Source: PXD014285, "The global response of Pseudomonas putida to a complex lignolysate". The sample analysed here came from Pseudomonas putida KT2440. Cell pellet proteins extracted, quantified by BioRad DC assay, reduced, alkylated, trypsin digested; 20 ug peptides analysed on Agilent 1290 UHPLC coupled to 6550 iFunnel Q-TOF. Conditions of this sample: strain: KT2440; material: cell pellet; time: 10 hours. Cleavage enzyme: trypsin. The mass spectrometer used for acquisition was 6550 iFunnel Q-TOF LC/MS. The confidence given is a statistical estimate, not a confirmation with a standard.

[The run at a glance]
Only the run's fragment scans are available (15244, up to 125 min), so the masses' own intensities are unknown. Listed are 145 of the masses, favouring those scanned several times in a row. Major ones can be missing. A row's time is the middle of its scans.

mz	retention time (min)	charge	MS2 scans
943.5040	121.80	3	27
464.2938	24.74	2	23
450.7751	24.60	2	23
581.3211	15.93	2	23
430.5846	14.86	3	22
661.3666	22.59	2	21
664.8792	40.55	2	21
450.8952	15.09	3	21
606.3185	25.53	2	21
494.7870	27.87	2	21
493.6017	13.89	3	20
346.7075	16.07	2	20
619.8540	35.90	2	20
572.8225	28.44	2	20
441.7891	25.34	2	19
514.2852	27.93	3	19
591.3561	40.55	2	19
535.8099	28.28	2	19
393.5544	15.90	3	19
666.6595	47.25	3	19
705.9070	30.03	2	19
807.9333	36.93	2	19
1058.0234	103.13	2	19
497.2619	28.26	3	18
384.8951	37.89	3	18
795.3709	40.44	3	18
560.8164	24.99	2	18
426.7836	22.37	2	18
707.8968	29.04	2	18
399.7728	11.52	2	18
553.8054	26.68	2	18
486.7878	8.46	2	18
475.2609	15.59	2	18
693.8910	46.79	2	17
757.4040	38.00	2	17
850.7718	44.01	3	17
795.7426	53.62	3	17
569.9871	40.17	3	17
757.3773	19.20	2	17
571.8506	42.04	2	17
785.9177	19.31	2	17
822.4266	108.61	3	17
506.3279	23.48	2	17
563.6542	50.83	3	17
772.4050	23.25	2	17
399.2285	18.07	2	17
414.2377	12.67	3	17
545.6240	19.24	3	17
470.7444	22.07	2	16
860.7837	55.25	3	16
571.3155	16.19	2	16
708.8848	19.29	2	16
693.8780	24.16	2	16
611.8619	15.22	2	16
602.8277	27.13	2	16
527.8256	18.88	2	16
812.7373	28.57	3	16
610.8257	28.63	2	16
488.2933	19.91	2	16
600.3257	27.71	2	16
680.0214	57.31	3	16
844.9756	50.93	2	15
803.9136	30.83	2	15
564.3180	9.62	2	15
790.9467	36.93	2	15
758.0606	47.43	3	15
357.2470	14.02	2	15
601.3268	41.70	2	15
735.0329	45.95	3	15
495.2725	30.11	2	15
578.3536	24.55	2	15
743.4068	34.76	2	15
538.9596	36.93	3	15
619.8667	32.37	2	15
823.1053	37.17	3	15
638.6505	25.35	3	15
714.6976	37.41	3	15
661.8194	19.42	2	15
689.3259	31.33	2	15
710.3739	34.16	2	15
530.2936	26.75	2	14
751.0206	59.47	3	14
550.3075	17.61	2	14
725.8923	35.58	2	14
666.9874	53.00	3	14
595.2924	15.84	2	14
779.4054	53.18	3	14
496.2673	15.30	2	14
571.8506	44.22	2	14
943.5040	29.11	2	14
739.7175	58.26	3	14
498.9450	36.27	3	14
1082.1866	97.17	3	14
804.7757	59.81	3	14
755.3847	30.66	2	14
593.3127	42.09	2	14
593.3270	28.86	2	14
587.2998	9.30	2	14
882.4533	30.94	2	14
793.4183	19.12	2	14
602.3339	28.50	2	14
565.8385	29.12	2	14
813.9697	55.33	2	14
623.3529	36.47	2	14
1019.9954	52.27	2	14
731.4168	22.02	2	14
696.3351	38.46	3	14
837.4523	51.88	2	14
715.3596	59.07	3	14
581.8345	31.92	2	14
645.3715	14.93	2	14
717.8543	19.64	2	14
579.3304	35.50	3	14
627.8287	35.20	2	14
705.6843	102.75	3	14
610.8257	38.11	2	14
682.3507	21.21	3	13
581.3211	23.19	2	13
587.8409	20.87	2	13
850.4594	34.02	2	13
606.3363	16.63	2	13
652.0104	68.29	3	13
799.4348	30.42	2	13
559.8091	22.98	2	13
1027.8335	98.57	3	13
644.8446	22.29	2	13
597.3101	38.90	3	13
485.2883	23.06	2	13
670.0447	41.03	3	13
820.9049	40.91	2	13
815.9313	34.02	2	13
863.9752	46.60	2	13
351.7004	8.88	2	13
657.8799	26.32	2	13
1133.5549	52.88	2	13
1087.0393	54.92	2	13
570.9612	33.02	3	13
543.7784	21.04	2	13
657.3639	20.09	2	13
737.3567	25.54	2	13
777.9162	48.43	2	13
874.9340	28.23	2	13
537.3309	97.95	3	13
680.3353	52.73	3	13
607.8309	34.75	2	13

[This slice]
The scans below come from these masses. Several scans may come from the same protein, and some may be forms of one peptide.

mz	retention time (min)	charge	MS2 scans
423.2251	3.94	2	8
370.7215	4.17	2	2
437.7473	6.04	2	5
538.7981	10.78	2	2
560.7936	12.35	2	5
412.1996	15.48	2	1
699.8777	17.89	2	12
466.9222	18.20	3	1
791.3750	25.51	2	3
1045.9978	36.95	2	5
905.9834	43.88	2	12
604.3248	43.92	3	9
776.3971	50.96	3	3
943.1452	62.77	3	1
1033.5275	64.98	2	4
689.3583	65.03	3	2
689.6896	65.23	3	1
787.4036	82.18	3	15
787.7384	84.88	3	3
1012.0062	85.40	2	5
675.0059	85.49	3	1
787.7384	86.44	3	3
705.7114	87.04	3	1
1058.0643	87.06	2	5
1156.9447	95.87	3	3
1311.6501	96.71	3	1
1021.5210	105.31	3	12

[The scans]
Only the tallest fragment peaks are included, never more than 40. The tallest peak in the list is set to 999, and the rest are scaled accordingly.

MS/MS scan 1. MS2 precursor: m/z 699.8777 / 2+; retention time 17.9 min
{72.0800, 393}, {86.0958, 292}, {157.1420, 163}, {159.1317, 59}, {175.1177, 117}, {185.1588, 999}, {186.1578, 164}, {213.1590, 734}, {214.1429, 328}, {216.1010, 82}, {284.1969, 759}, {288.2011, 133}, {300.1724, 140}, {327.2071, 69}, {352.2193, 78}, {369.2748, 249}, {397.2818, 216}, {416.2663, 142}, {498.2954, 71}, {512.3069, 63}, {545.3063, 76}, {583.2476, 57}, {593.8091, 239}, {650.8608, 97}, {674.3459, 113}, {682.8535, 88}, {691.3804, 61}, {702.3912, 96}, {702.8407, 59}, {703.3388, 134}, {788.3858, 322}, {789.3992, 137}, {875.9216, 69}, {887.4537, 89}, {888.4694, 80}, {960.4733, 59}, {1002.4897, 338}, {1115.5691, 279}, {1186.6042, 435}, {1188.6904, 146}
Ion assignments: 175.1177 (y1), 288.2011 (y2), 416.2663 (y3), 545.3063 (y4), 674.3459 (y5), 788.3858 (y6), 887.4537 (y7), 1002.4897 (y8), 1115.5691 (y9), 1186.6042 (y10), 593.8091 (y10++), 213.1590 (b2), 284.1969 (b3), 397.2818 (b4), 512.3069 (b5), 691.3804 (precursor-NH3++), 72.0800 (imm(V)), 86.0958 (imm(L/I))
Interpretation: VIAIDVNEEQLR, probability 0.99
Source protein: alcohol dehydrogenase (adhP, Q88G86)

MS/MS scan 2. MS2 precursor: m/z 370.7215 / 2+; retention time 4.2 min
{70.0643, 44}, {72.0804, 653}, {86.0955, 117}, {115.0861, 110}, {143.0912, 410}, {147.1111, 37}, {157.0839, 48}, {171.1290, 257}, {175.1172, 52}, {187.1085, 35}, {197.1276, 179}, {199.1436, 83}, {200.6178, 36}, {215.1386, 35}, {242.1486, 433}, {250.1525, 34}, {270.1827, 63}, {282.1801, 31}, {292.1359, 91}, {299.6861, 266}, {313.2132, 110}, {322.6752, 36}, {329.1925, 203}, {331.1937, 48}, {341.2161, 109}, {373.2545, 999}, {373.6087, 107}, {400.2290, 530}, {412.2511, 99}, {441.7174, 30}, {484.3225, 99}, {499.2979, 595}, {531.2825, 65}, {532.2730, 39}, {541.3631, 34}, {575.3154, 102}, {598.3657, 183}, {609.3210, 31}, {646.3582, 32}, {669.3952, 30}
Ion assignments: 175.1172 (y1), 329.1925 (y3), 400.2290 (y4), 200.6178 (y4++), 499.2979 (y5), 250.1525 (y5++), 598.3657 (y6), 299.6861 (y6++), 669.3952 (y7), 242.1486 (b3), 341.2161 (b4), 412.2511 (b5), 115.0861 (a2), 199.1436 (int VV), 70.0643 (imm(P)), 72.0804 (imm(V))
Interpretation: AAVVAPGR, probability 0.99
Source protein: alcohol dehydrogenase (adhP, Q88G86)

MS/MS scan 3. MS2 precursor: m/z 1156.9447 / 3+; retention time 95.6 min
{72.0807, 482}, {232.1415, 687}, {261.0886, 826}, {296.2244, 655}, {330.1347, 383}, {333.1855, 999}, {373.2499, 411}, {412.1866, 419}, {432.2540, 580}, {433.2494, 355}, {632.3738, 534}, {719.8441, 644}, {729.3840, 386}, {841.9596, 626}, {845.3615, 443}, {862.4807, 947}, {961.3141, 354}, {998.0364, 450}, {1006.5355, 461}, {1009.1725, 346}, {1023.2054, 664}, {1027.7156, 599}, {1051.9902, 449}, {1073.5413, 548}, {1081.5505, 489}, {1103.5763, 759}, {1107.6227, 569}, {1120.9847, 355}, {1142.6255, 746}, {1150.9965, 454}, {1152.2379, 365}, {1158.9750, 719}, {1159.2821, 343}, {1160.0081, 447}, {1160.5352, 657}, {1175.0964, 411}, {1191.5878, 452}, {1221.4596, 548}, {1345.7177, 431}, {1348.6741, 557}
Ion assignments: 232.1415 (y2), 333.1855 (y3), 432.2540 (y4), 632.3738 (y6), 261.0886 (b2), 1175.0964 (b22-H2O++), 72.0807 (imm(V))
Interpretation: EMLPVVNKPLIQYGVEEALDAGLNEISIVTGR with an M+1 precursor, probability 0.40 / EMLPVVNKPLIQYGVEEALEAGLTEISIVTGR, probability 0.20
Source protein: UTP--glucose-1-phosphate uridylyltransferase (galU, Q88GA4), if the peptide is right

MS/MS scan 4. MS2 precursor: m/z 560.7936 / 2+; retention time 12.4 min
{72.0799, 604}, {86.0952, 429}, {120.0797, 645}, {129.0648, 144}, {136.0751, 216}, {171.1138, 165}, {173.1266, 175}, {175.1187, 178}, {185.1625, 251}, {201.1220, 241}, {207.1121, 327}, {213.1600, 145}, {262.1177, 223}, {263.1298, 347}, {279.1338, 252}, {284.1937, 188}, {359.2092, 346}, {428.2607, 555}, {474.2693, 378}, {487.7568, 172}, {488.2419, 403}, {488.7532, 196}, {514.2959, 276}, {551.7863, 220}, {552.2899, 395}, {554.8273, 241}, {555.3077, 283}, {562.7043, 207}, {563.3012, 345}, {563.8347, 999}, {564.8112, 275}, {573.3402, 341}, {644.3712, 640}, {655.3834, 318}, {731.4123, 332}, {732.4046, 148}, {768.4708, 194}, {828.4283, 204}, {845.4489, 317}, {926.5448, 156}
Ion assignments: 175.1187 (y1), 474.2693 (y4), 573.3402 (y5), 644.3712 (y6), 731.4123 (y7), 845.4489 (y8), 129.0648 (b2), 828.4283 (y8-NH3), 487.7568 (y9-H2O++), 488.2419 (y9-NH3++), 551.7863 (precursor-H2O++), 171.1138 (int AV), 262.1177 (int FN), 72.0799 (imm(V)), 86.0952 (imm(L/I)), 120.0797 (imm(F))
Interpretation: GAFNSAVDALR, probability 0.90
Source protein: alcohol dehydrogenase (adhP, Q88G86)

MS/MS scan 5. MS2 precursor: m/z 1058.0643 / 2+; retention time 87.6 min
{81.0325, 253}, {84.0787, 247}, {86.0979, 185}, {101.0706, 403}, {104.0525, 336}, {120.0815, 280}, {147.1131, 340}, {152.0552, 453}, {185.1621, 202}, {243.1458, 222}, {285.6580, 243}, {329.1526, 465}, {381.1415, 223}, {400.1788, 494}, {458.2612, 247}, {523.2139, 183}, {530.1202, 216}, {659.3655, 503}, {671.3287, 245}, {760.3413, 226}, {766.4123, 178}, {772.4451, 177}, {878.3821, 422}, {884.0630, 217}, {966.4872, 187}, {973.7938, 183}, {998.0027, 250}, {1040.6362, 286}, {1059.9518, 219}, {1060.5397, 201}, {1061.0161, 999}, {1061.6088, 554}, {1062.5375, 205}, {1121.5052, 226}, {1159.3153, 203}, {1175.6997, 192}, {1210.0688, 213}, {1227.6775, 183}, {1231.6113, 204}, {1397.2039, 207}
Ion assignments: 147.1131 (y1), 659.3655 (y6), 772.4451 (y7), 400.1788 (b5), 671.3287 (b8), 101.0706 (a2), 84.0787 (imm(K-NH3)), 104.0525 (imm(M))
Interpretation: GAEAALSALEMVSLLAQLEAK, probability 0.90
Source protein: 6,7-dimethyl-8-ribityllumazine synthase (ribH, Q88QH6)

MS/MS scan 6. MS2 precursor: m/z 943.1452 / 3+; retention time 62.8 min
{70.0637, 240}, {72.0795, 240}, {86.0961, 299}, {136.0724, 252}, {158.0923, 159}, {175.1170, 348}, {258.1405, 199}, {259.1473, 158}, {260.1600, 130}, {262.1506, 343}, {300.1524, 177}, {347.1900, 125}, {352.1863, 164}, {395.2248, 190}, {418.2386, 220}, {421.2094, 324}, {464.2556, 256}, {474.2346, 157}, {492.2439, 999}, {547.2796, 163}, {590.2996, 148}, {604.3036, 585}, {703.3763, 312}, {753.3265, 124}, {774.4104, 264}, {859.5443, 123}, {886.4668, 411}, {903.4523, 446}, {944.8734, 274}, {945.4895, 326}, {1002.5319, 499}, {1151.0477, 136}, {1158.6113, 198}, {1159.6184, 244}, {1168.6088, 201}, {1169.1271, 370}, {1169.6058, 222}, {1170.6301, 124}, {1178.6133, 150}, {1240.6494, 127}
Ion assignments: 175.1170 (y1), 262.1506 (y2), 418.2386 (y4), 547.2796 (y5), 604.3036 (y6), 703.3763 (y7), 352.1863 (y7++), 774.4104 (y8), 903.4523 (y9), 1002.5319 (y10), 1158.6113 (y12), 1168.6088 (y25++), 258.1405 (b3), 421.2094 (b4), 492.2439 (b5), 886.4668 (b9), 1240.6494 (b13), 158.0923 (y1-NH3), 1159.6184 (y25-H2O++), 474.2346 (b5-H2O), 300.1524 (int VEA), 70.0637 (imm(P)), 72.0795 (imm(V)), 86.0961 (imm(L/I))
Interpretation: SGLYAPPSLPSGLGTEAAGVVEAVGEGVSR, probability 0.99
Source protein: NADPH:quinone reductase (qor-I, Q88RQ7)

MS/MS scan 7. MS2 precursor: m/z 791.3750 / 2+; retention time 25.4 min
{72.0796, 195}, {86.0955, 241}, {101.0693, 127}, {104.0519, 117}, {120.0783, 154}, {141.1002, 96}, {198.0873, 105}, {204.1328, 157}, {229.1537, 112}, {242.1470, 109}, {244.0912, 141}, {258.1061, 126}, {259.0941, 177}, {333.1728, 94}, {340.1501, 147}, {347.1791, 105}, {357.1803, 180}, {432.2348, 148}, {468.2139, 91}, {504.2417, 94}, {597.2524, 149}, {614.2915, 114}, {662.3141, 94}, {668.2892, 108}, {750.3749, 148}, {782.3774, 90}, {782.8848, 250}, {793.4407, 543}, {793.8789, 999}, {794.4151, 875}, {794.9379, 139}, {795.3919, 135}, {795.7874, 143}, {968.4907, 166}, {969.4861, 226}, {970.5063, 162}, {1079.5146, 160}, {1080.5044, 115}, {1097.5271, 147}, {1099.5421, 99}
Ion assignments: 204.1328 (y2), 333.1728 (y3), 750.3749 (y7), 968.4907 (y9), 1097.5271 (y10), 244.0912 (b2), 357.1803 (b3), 1079.5146 (y10-H2O), 1080.5044 (y10-NH3), 340.1501 (b3-NH3), 468.2139 (b4-NH3), 597.2524 (b5-NH3), 668.2892 (b6-NH3), 101.0693 (a1), 782.3774 (precursor-H2O++), 258.1061 (int AEG), 86.0955 (imm(L/I)), 120.0783 (imm(F))
Interpretation: QDLQEAFQFAAEGK, probability 0.99
Source protein: alcohol dehydrogenase (adhP, Q88G86)

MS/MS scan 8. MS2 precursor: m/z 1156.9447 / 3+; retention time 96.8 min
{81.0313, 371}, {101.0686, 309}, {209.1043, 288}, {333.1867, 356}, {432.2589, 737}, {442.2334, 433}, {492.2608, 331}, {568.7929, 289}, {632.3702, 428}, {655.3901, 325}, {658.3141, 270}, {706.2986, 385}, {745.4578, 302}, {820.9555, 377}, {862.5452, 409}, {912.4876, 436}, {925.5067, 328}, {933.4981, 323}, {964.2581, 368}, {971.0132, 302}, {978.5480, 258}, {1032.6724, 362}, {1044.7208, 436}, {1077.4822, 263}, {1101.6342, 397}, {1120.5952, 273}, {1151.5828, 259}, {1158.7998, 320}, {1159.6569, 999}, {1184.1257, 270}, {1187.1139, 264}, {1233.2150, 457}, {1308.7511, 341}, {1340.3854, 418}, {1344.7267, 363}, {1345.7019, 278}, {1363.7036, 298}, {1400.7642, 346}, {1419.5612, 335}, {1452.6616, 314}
Ion assignments: 333.1867 (y3), 432.2589 (y4), 632.3702 (y6), 745.4578 (y7), 1101.6342 (y10), 1344.7267 (y13), 1184.1257 (b22++)
Interpretation: EMLPVVNKPLIQYGVEEALDAGLNEISIVTGR with an M+1 precursor, probability 0.60
Source protein: UTP--glucose-1-phosphate uridylyltransferase (galU, Q88GA4), if the peptide is right

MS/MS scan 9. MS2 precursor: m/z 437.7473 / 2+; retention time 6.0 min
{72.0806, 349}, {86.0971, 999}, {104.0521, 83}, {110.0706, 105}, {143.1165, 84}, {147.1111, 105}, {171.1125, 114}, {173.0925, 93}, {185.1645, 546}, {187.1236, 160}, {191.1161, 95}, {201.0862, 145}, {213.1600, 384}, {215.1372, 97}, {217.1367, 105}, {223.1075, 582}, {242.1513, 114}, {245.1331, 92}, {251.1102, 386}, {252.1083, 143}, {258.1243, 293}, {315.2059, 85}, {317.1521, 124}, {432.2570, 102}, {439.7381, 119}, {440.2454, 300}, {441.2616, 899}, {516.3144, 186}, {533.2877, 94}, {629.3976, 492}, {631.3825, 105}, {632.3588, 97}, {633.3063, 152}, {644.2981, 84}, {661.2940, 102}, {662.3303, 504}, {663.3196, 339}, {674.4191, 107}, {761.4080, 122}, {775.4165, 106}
Ion assignments: 147.1111 (y1), 533.2877 (y5), 662.3303 (y6), 775.4165 (y7), 213.1600 (b2), 185.1645 (a2), 72.0806 (imm(V)), 86.0971 (imm(L/I))
Interpretation: VLELASDK, probability 0.35 / VLELTDGK, probability 0.20

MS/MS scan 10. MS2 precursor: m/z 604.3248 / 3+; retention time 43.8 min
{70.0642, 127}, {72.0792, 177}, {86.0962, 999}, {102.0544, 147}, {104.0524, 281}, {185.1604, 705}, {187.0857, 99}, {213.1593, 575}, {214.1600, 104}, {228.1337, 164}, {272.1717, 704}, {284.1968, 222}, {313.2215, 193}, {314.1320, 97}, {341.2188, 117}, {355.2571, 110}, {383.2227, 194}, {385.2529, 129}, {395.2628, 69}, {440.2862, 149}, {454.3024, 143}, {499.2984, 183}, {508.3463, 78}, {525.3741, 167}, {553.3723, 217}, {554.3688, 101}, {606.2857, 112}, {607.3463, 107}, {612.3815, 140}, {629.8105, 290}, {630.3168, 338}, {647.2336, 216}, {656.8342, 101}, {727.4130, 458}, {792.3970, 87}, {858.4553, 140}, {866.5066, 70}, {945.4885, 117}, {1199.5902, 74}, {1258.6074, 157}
Ion assignments: 272.1717 (y2), 385.2529 (y3), 499.2984 (y4), 612.3815 (y5), 727.4130 (y6), 858.4553 (y7), 945.4885 (y8), 1258.6074 (y11), 629.8105 (y11++), 213.1593 (b2), 284.1968 (b3), 440.2862 (b5), 553.3723 (b6), 866.5066 (b9), 1199.5902 (b12), 525.3741 (a6), 228.1337 (int LN), 314.1320 (int PSE), 341.2188 (int LNI), 647.2336 (int PSESMD), 70.0642 (imm(P)), 72.0792 (imm(V)), 86.0962 (imm(L/I)), 102.0544 (imm(E)), 104.0524 (imm(M)), 214.1600 (b2 M+1), 630.3168 (y11++ M+1)
Interpretation: LVAVGLPSESMDLNIPR, probability 0.99
Source protein: alcohol dehydrogenase (adhP, Q88G86)

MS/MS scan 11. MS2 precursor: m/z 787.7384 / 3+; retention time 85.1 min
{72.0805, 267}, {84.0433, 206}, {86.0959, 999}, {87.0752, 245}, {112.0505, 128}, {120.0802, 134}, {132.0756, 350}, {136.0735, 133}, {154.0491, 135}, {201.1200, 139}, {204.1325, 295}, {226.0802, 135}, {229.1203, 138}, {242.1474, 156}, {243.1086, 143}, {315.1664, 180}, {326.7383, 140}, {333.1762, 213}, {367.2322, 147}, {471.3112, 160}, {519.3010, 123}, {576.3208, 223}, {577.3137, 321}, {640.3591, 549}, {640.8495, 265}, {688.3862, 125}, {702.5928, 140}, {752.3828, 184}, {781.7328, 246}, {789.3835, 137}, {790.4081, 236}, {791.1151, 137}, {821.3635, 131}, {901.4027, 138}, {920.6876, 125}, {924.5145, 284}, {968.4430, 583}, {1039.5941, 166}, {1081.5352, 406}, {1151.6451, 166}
Ion assignments: 204.1325 (y2), 333.1762 (y3), 821.3635 (y7), 968.4430 (y8), 1081.5352 (y9), 201.1200 (b2), 924.5145 (b8), 519.3010 (b9++), 1151.6451 (b10), 576.3208 (b10++), 640.3591 (b11++), 315.1664 (y3-H2O), 688.3862 (b12-NH3++), 781.7328 (precursor-NH3+++), 242.1474 (int QI), 243.1086 (int NQ), 72.0805 (imm(V)), 84.0433 (imm(E-H2O)), 86.0959 (imm(L/I)), 120.0802 (imm(F))
Interpretation: VTLRPIEDINQIFDEMLEGK with an M+1 precursor, probability 0.90
Source protein: alcohol dehydrogenase (adhP, Q88G86)

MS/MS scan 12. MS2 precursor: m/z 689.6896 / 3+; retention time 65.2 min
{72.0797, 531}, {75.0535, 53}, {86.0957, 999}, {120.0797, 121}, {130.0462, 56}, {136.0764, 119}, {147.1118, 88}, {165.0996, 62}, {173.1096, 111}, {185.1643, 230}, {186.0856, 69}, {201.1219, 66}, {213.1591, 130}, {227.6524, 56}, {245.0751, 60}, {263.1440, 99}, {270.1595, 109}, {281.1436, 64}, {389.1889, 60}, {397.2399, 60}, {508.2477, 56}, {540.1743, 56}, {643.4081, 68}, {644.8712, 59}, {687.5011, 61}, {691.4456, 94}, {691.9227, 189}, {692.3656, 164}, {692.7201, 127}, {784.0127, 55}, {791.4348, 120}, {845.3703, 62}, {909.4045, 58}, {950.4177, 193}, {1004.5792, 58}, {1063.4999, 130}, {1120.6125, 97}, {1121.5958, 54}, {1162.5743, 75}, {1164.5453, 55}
Ion assignments: 147.1118 (y1), 950.4177 (y8), 1063.4999 (y9), 1162.5743 (y10), 213.1591 (b2), 1004.5792 (b9), 185.1643 (a2), 201.1219 (int TV), 245.0751 (int DE), 72.0797 (imm(V)), 86.0957 (imm(L/I))
Interpretation: VLQTVNHLVLDEADEMLK, probability 0.55 / VLSTVQYLVLDEADEMLK with an M+1 precursor, probability 0.30
Source protein: a variant or close relative of ATP-dependent RNA helicase DeaD (deaD, Q88LR1), if the peptide is right

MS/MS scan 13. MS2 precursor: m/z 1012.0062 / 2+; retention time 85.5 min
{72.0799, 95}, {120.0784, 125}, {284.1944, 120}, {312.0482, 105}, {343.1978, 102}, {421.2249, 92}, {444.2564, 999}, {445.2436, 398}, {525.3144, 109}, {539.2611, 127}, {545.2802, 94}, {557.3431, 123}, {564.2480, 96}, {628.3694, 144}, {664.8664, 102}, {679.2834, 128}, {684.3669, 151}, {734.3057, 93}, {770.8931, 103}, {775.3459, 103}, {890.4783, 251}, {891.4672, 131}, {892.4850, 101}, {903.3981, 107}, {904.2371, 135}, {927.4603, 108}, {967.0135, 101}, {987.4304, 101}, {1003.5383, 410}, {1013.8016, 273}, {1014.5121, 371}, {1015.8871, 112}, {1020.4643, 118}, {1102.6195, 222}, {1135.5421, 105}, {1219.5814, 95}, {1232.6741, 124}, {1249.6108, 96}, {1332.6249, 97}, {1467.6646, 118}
Ion assignments: 444.2564 (y4), 557.3431 (y5), 628.3694 (y6), 890.4783 (y8), 1003.5383 (y9), 1102.6195 (y10), 564.2480 (b5), 679.2834 (b6), 1020.4643 (b9), 903.3981 (b8-H2O), 72.0799 (imm(V)), 120.0784 (imm(F))
Interpretation: LGFMDDLEVIFDAIPATR, probability 0.90
Source protein: ATP-dependent RNA helicase DeaD (deaD, Q88LR1)

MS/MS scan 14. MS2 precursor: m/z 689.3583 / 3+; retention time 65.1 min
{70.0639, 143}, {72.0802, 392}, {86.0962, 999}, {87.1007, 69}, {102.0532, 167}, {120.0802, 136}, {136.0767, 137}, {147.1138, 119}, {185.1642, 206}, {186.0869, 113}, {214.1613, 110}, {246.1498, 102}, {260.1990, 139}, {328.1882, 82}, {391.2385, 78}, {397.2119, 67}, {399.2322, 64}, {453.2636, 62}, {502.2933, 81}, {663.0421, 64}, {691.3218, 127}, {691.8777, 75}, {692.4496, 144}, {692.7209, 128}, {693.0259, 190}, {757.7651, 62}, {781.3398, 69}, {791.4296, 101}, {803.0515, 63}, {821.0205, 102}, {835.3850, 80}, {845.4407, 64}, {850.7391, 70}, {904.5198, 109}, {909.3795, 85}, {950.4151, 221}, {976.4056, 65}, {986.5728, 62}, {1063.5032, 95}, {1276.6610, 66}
Ion assignments: 147.1138 (y1), 260.1990 (y2), 391.2385 (y3), 835.3850 (y7), 950.4151 (y8), 1063.5032 (y9), 791.4296 (b7), 904.5198 (b8), 986.5728 (b9-NH3), 185.1642 (a2), 328.1882 (int VLD), 72.0802 (imm(V)), 86.0962 (imm(L/I)), 136.0767 (imm(Y)), 87.1007 (imm(L/I) M+1)
Interpretation: VLSTVQYLVLDEADEMLK, probability 0.90
Source protein: ATP-dependent RNA helicase DeaD (deaD, Q88LR1)

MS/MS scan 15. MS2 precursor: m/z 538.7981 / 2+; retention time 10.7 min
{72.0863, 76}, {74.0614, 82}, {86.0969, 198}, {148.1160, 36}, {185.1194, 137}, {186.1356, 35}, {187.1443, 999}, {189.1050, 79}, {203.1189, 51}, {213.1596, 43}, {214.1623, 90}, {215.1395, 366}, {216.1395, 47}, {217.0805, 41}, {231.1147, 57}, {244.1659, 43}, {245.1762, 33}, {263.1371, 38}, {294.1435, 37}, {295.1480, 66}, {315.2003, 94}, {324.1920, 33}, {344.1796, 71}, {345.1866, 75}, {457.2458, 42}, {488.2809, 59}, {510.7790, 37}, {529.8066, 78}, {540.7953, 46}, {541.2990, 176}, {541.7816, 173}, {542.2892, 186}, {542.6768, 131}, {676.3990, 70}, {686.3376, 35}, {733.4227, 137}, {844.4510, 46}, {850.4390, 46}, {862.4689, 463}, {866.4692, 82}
Ion assignments: 244.1659 (y2), 315.2003 (y3), 676.3990 (y6), 733.4227 (y7), 862.4689 (y8), 488.2809 (y9++), 215.1395 (b2), 344.1796 (b3), 844.4510 (y8-H2O), 74.0614 (a1), 187.1443 (a2), 529.8066 (precursor-H2O++), 86.0969 (imm(L/I))
Interpretation: TIEGTFIAPK, probability 0.99
Source protein: 6,7-dimethyl-8-ribityllumazine synthase (ribH, Q88QH6)

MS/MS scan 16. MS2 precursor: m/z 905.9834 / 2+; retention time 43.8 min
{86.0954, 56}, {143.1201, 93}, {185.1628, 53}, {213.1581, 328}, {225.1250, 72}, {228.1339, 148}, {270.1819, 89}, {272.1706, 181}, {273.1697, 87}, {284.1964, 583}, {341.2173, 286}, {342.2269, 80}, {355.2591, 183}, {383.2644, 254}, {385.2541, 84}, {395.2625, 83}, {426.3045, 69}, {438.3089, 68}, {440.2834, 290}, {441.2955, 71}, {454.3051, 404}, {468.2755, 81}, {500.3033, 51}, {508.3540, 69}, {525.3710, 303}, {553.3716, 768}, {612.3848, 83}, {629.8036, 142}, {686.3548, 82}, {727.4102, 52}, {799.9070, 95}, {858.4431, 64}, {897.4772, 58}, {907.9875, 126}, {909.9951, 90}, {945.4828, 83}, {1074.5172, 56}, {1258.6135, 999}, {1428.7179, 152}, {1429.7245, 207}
The same neutral mass as scan 10, in a different charge state and at about the same time. Recurring here: scan 10's y2, y3, y5, y6, y7, y8, y11 and y11++.
Ion assignments: 272.1706 (y2), 385.2541 (y3), 612.3848 (y5), 727.4102 (y6), 858.4431 (y7), 945.4828 (y8), 1074.5172 (y9), 1258.6135 (y11), 629.8036 (y11++), 686.3548 (y12++), 1428.7179 (y13), 799.9070 (y15++), 213.1581 (b2), 284.1964 (b3), 383.2644 (b4), 440.2834 (b5), 553.3716 (b6), 185.1628 (a2), 525.3710 (a6), 897.4772 (precursor-NH3++), 228.1339 (int LN), 270.1819 (int VAV), 341.2173 (int LNI), 86.0954 (imm(L/I)), 1429.7245 (y13 M+1)
Interpretation: LVAVGLPSESMDLNIPR, probability 0.99
Source protein: alcohol dehydrogenase (adhP, Q88G86)

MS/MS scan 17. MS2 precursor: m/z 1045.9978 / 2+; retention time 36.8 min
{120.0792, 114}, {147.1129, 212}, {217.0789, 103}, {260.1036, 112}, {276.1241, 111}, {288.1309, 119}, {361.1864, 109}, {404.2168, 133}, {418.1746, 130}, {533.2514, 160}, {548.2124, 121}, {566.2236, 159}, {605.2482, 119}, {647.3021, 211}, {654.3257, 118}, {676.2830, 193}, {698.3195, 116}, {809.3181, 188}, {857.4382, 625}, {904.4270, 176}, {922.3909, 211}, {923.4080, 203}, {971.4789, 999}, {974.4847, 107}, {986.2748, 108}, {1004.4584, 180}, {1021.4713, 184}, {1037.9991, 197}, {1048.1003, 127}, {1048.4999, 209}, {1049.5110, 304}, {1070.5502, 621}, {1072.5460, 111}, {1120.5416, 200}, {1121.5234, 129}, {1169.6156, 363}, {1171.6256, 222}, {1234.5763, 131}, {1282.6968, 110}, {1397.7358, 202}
Ion assignments: 147.1129 (y1), 404.2168 (y4), 533.2514 (y5), 647.3021 (y6), 857.4382 (y8), 971.4789 (y9), 1070.5502 (y10), 1169.6156 (y11), 1282.6968 (y12), 1397.7358 (y13), 566.2236 (b5), 809.3181 (b8), 922.3909 (b9), 1021.4713 (b10), 1120.5416 (b11), 1234.5763 (b12), 288.1309 (b3-H2O), 548.2124 (b5-H2O), 605.2482 (b6-H2O), 676.2830 (b7-H2O), 120.0792 (imm(F))
Interpretation: FASEMGADLVVNPLNEDAAK, probability 0.99
Source protein: alcohol dehydrogenase (adhP, Q88G86)

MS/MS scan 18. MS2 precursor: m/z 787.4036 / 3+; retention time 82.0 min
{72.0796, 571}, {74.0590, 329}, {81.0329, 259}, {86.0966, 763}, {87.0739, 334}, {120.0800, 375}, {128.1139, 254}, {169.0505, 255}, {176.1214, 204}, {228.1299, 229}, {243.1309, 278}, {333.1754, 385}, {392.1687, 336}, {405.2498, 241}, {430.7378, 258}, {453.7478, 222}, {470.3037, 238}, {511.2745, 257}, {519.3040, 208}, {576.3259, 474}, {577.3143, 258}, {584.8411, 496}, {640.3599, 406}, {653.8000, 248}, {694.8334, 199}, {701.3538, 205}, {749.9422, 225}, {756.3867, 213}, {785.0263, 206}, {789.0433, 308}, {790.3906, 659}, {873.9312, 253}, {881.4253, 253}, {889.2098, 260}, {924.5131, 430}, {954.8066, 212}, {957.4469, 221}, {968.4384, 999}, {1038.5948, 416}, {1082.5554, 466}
Ion assignments: 74.0590 (y1++), 333.1754 (y3), 968.4384 (y8), 470.3037 (b4), 405.2498 (b7++), 924.5131 (b8), 519.3040 (b9++), 576.3259 (b10++), 640.3599 (b11++), 653.8000 (y11-NH3++), 453.7478 (b8-H2O++), 72.0796 (imm(V)), 86.0966 (imm(L/I)), 120.0800 (imm(F))
Interpretation: VTLRPIEDINQIFDEMLEGK, probability 0.90
Source protein: alcohol dehydrogenase (adhP, Q88G86)

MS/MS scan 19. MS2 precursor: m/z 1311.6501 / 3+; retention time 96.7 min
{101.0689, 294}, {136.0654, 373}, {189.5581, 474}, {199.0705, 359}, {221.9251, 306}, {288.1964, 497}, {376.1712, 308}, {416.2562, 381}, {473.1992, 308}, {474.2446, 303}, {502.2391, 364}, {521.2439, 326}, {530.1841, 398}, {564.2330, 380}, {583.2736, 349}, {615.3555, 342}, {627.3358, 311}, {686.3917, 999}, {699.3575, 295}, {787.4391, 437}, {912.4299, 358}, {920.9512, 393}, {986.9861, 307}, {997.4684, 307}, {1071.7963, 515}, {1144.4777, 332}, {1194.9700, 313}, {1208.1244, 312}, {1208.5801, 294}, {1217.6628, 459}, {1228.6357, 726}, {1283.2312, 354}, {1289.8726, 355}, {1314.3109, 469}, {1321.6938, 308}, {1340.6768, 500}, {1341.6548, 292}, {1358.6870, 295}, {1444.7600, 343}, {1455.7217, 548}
Ion assignments: 416.2562 (y3), 615.3555 (y5), 686.3917 (y6), 1228.6357 (y12), 1340.6768 (y13-NH3), 1208.5801 (b11-H2O)
Interpretation: EALEEGELQQVLDSVQGFYDVLLEGSGNQVAAQQLR, probability 0.60
Source protein: Transcriptional regulator, GntR family (PP_3649, Q88GR9), if the peptide is right

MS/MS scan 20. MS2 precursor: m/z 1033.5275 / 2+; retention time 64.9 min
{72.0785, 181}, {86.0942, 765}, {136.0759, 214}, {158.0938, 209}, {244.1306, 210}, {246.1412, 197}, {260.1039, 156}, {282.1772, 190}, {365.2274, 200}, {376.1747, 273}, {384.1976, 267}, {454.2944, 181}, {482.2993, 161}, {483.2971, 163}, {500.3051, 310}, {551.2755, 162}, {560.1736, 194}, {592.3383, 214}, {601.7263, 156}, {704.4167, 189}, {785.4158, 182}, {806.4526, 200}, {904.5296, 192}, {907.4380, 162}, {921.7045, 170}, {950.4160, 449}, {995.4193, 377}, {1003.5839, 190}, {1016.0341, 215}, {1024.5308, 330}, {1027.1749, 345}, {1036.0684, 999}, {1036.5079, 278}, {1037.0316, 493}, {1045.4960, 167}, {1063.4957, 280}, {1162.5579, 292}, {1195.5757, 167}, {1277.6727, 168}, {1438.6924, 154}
Same neutral mass as scan 14, in a different charge state and at about the same time. Shared peaks include scan 14's b8, y8 and y9.
Ion assignments: 950.4160 (y8), 1063.4957 (y9), 1162.5579 (y10), 1438.6924 (y12), 500.3051 (b5), 904.5296 (b8), 1003.5839 (b9), 1045.4960 (y9-H2O), 282.1772 (b3-H2O), 482.2993 (b5-H2O), 1024.5308 (precursor-H2O++), 72.0785 (imm(V)), 86.0942 (imm(L/I)), 136.0759 (imm(Y))
Interpretation: VLSTVQYLVLDEADEMLK, probability 0.90
Source protein: ATP-dependent RNA helicase DeaD (deaD, Q88LR1)

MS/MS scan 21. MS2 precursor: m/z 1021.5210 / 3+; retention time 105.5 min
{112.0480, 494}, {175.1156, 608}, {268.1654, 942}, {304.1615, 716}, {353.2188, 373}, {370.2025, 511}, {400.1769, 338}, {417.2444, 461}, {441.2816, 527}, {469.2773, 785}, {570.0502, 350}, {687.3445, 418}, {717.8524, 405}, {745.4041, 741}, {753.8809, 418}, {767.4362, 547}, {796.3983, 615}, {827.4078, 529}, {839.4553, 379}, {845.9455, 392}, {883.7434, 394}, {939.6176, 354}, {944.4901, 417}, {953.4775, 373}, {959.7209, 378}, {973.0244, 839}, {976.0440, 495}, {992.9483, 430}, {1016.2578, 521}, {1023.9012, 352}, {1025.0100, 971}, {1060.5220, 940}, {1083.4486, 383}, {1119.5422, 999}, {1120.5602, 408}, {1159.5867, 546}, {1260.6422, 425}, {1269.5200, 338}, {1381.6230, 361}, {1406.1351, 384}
Ion assignments: 175.1156 (y1), 304.1615 (y2), 417.2444 (y3), 1060.5220 (y9), 1159.5867 (y10), 1260.6422 (y11), 370.2025 (b4), 469.2773 (b5), 687.3445 (b7), 1119.5422 (b11), 441.2816 (a5), 268.1654 (int PVA), 353.2188 (int GVPV)
Interpretation: GLAQVSMEFGVPVAFGVLTVDSIEQAIER, probability 0.90
Source protein: 6,7-dimethyl-8-ribityllumazine synthase (ribH, Q88QH6)

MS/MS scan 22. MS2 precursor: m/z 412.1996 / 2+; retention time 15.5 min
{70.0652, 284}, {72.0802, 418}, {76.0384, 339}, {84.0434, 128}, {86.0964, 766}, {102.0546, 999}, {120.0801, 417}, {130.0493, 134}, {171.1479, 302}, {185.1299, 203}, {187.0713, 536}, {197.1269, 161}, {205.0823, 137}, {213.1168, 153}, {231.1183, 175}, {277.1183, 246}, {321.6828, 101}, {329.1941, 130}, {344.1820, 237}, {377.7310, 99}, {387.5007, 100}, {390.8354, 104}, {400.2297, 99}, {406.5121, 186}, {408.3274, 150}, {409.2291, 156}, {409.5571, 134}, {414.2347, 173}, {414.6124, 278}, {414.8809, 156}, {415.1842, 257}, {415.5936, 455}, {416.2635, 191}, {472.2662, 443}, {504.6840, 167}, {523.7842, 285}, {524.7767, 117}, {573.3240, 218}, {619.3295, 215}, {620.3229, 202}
Ion assignments: 76.0384 (y1), 205.0823 (y2), 231.1183 (b2), 472.2662 (b4), 619.3295 (b5), 187.0713 (y2-H2O), 72.0802 (imm(V)), 84.0434 (imm(E-H2O)), 86.0964 (imm(L/I)), 102.0546 (imm(E)), 120.0801 (imm(F))
Interpretation: MVIQFEG, probability 0.95
Source protein: alcohol dehydrogenase (adhP, Q88G86)

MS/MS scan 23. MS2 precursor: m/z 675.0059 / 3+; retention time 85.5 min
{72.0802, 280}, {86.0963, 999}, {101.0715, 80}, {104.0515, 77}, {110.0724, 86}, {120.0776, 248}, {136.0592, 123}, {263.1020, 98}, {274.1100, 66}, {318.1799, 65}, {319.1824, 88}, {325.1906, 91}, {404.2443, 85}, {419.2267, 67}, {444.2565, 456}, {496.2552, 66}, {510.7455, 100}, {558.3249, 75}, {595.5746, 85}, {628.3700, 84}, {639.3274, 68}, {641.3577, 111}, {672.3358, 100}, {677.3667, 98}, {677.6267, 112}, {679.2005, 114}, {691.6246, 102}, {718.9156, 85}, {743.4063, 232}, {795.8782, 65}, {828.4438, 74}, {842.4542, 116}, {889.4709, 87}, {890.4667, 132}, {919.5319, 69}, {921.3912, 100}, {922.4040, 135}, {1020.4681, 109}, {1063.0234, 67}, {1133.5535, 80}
The same neutral mass as scan 13, in a different charge state and at about the same time. The peaks in common include that scan's b9, y4, y6 and y8.
Ion assignments: 444.2565 (y4), 628.3700 (y6), 743.4063 (y7), 890.4667 (y8), 318.1799 (b3), 921.3912 (b8), 1020.4681 (b9), 1133.5535 (b10), 263.1020 (int FD), 72.0802 (imm(V)), 86.0963 (imm(L/I)), 104.0515 (imm(M))
Interpretation: LGFMDDLEVIFDAIPATR, probability 0.90
Source protein: ATP-dependent RNA helicase DeaD (deaD, Q88LR1)

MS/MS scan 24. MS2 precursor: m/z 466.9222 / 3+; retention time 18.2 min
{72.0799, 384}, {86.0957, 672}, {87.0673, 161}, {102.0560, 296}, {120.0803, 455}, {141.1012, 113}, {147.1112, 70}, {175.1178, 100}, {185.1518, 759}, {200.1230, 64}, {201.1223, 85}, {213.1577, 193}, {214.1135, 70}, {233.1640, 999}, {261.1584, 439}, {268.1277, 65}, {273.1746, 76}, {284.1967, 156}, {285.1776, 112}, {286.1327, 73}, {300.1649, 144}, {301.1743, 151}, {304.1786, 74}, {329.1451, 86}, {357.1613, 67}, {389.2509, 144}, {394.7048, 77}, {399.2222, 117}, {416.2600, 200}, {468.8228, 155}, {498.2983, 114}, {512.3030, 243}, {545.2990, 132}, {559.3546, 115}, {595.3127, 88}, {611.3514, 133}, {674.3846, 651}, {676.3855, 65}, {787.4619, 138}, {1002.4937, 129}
Same neutral mass as scan 1, at another charge and at about the same time. Recurring here: that scan's b2, b3, b5, y1, y3, y4 and y8.
Ion assignments: 175.1178 (y1), 416.2600 (y3), 545.2990 (y4), 394.7048 (y6++), 1002.4937 (y8), 213.1577 (b2), 284.1967 (b3), 512.3030 (b5), 200.1230 (y3-NH3++), 329.1451 (int DVN), 399.2222 (int AIDV), 72.0799 (imm(V)), 86.0957 (imm(L/I)), 102.0560 (imm(E))
Interpretation: VIAIDVNEEQLR, probability 0.99
Source protein: alcohol dehydrogenase (adhP, Q88G86)

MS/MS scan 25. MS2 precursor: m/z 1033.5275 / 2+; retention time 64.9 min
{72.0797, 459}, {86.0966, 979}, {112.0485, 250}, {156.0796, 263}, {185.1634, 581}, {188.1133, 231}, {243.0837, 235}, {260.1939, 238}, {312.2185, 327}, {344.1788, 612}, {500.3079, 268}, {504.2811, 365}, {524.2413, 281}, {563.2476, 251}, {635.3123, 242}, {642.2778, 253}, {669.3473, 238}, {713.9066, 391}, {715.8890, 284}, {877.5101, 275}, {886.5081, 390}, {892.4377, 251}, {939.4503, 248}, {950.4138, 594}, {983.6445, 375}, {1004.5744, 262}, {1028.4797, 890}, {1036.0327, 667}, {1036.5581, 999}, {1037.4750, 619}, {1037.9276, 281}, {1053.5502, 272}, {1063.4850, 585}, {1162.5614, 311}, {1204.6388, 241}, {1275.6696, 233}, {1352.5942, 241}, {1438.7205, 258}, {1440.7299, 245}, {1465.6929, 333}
The same precursor as scan 20 and at about the same time. Recurring here: that scan's b5, y8, y9, y10 and y12.
Ion assignments: 260.1939 (y2), 635.3123 (y5), 950.4138 (y8), 1063.4850 (y9), 1162.5614 (y10), 1275.6696 (y11), 1438.7205 (y12), 500.3079 (b5), 886.5081 (b8-H2O), 185.1634 (a2), 504.2811 (int VQYL), 72.0797 (imm(V)), 86.0966 (imm(L/I))
Interpretation: VLSTVQYLVLDEADEMLK, probability 0.90
Source protein: ATP-dependent RNA helicase DeaD (deaD, Q88LR1)

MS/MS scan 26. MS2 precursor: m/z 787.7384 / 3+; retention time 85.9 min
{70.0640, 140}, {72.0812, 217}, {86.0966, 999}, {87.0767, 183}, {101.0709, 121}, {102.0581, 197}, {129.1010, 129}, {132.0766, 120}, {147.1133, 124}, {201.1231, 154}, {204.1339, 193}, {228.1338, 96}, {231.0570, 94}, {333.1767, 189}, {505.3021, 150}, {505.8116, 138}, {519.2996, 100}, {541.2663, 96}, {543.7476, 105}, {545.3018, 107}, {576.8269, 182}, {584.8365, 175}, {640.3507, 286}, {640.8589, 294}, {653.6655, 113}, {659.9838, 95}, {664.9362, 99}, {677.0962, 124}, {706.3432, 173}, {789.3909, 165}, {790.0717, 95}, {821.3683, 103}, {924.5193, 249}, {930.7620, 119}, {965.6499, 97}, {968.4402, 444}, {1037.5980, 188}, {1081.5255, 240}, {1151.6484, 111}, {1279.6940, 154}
Ion assignments: 147.1133 (y1), 204.1339 (y2), 333.1767 (y3), 706.3432 (y6), 821.3683 (y7), 968.4402 (y8), 1081.5255 (y9), 541.2663 (y9++), 201.1231 (b2), 924.5193 (b8), 1037.5980 (b9), 519.2996 (b9++), 1151.6484 (b10), 1279.6940 (b11), 640.3507 (b11++), 129.1010 (y1-H2O), 228.1338 (int IN), 70.0640 (imm(P)), 72.0812 (imm(V)), 86.0966 (imm(L/I)), 101.0709 (imm(Q))
Interpretation: VTLRPIEDINQIFDEMLEGK with an M+1 precursor, probability 0.90
Source protein: alcohol dehydrogenase (adhP, Q88G86)

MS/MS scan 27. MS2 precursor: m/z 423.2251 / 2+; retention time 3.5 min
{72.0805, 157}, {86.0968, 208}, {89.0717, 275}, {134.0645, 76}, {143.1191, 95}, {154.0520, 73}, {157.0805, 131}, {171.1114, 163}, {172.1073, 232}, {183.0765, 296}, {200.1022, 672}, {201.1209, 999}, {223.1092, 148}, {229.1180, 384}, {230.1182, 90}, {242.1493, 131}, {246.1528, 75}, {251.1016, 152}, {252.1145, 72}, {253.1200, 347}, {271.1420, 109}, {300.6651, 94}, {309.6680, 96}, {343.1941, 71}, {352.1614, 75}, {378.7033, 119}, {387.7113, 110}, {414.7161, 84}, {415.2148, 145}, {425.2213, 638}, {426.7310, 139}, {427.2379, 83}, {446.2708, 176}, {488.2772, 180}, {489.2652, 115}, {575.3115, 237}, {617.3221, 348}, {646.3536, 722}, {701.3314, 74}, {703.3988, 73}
Ion assignments: 246.1528 (y2), 446.2708 (y4), 575.3115 (y5), 646.3536 (y6), 387.7113 (y7++), 200.1022 (b2), 271.1420 (b3), 378.7033 (y7-H2O++), 183.0765 (b2-NH3), 172.1073 (a2), 414.7161 (precursor-NH3++), 86.0968 (imm(L/I))
Interpretation: AQAELSAR, probability 0.99
Source protein: NADPH:quinone reductase (qor-I, Q88RQ7)

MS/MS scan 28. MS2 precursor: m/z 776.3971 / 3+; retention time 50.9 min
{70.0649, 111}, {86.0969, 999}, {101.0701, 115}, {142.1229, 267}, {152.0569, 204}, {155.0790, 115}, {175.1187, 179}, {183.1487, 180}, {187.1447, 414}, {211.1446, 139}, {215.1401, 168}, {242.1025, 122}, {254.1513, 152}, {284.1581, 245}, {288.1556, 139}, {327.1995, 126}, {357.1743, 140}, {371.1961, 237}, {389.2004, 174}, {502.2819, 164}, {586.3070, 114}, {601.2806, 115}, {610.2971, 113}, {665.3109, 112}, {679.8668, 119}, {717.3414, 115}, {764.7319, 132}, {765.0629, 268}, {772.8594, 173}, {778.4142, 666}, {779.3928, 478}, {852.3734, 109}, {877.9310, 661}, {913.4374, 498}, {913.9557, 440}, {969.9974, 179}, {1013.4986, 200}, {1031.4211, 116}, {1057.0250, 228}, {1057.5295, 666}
Ion assignments: 175.1187 (y1), 772.8594 (y14++), 877.9310 (y16++), 913.4374 (y17++), 969.9974 (y18++), 1013.4986 (y19++), 1057.0250 (y20++), 215.1401 (b2), 389.2004 (b4), 502.2819 (b5), 284.1581 (b3-H2O), 371.1961 (b4-H2O), 187.1447 (a2), 183.1487 (int PL-CO), 211.1446 (int PL), 288.1556 (int SSL), 70.0649 (imm(P)), 86.0969 (imm(L/I))
Interpretation: LTSSLAPLVAEAEATHGELFDR, probability 0.90
Source protein: ATP-dependent RNA helicase DeaD (deaD, Q88LR1)

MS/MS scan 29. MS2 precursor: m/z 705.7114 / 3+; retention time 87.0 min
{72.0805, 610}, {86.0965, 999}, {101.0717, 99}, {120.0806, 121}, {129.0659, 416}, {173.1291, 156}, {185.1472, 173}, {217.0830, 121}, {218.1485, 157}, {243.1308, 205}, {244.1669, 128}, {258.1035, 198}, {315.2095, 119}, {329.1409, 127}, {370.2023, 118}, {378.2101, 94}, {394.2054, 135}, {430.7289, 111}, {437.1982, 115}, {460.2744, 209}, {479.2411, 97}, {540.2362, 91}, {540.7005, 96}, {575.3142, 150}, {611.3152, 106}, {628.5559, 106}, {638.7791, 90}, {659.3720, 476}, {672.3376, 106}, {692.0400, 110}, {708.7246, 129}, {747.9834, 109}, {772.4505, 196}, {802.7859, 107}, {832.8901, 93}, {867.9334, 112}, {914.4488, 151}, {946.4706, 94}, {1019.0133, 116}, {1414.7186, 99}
Ion assignments: 218.1485 (y2), 460.2744 (y4), 659.3720 (y6), 772.4505 (y7), 129.0659 (b2), 258.1035 (b3), 329.1409 (b4), 378.2101 (y7-NH3++), 101.0717 (a2), 243.1308 (int LE), 72.0805 (imm(V)), 86.0965 (imm(L/I))
Interpretation: GAEAALSALEMVSLLAQLEAK, probability 0.90
Source protein: 6,7-dimethyl-8-ribityllumazine synthase (ribH, Q88QH6)

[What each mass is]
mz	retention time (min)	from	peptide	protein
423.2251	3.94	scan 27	AQAELSAR	qor-I
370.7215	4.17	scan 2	AAVVAPGR	adhP
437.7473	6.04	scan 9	VLELASDK (only a guess)	-
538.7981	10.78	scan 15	TIEGTFIAPK	ribH
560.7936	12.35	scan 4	GAFNSAVDALR	adhP
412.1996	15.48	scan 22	MVIQFEG	adhP
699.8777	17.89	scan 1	VIAIDVNEEQLR	adhP
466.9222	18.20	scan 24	VIAIDVNEEQLR	adhP
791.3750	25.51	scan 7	QDLQEAFQFAAEGK	adhP
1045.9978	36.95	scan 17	FASEMGADLVVNPLNEDAAK	adhP
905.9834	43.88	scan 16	LVAVGLPSESMDLNIPR	adhP
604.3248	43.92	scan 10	LVAVGLPSESMDLNIPR	adhP
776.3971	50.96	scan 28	LTSSLAPLVAEAEATHGELFDR	deaD
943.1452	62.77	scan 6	SGLYAPPSLPSGLGTEAAGVVEAVGEGVSR	qor-I
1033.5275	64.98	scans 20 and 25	VLSTVQYLVLDEADEMLK	deaD
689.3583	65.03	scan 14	VLSTVQYLVLDEADEMLK	deaD
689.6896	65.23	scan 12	VLQTVNHLVLDEADEMLK (uncertain)	a variant or close relative of deaD, if the peptide is right
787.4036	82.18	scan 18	VTLRPIEDINQIFDEMLEGK	adhP
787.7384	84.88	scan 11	VTLRPIEDINQIFDEMLEGK with an M+1 precursor	adhP
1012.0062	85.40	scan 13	LGFMDDLEVIFDAIPATR	deaD
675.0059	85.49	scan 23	LGFMDDLEVIFDAIPATR	deaD
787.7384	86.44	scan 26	VTLRPIEDINQIFDEMLEGK with an M+1 precursor	adhP
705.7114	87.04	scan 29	GAEAALSALEMVSLLAQLEAK	ribH
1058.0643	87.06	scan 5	GAEAALSALEMVSLLAQLEAK	ribH
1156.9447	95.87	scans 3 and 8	EMLPVVNKPLIQYGVEEALDAGLNEISIVTGR with an M+1 precursor (uncertain)	galU, if the peptide is right
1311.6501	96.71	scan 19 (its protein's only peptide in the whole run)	EALEEGELQQVLDSVQGFYDVLLEGSGNQVAAQQLR (uncertain)	Transcriptional regulator, GntR family (Q88GR9), if the peptide is right (rests on one peptide)
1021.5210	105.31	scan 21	GLAQVSMEFGVPVAFGVLTVDSIEQAIER	ribH

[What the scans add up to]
- Scans 1, 2, 4, 7, 10, 11, 16, 17, 18, 22, 24 and 26: 8 peptides of alcohol dehydrogenase (adhP, Q88G86). These scans cover residues 3-10, 189-220, 240-250, 255-271, 288-301, 306-325 and 330-336 of its 336 residues.
- Scans 5, 15, 21 and 29: 3 peptides of 6,7-dimethyl-8-ribityllumazine synthase (ribH, Q88QH6). These scans cover residues 5-14, 101-129 and 138-158 of its 158 residues.
- Scans 6 and 27: 2 peptides of NADPH:quinone reductase (qor-I, Q88RQ7). These scans cover residues 49-78 and 308-315 of its 325 residues.
- Scans 13, 14, 20, 23, 25 and 28: 3 peptides of ATP-dependent RNA helicase DeaD (deaD, Q88LR1). These scans cover residues 146-181 and 387-408 of its 559 residues. Scan 12 may belong here too.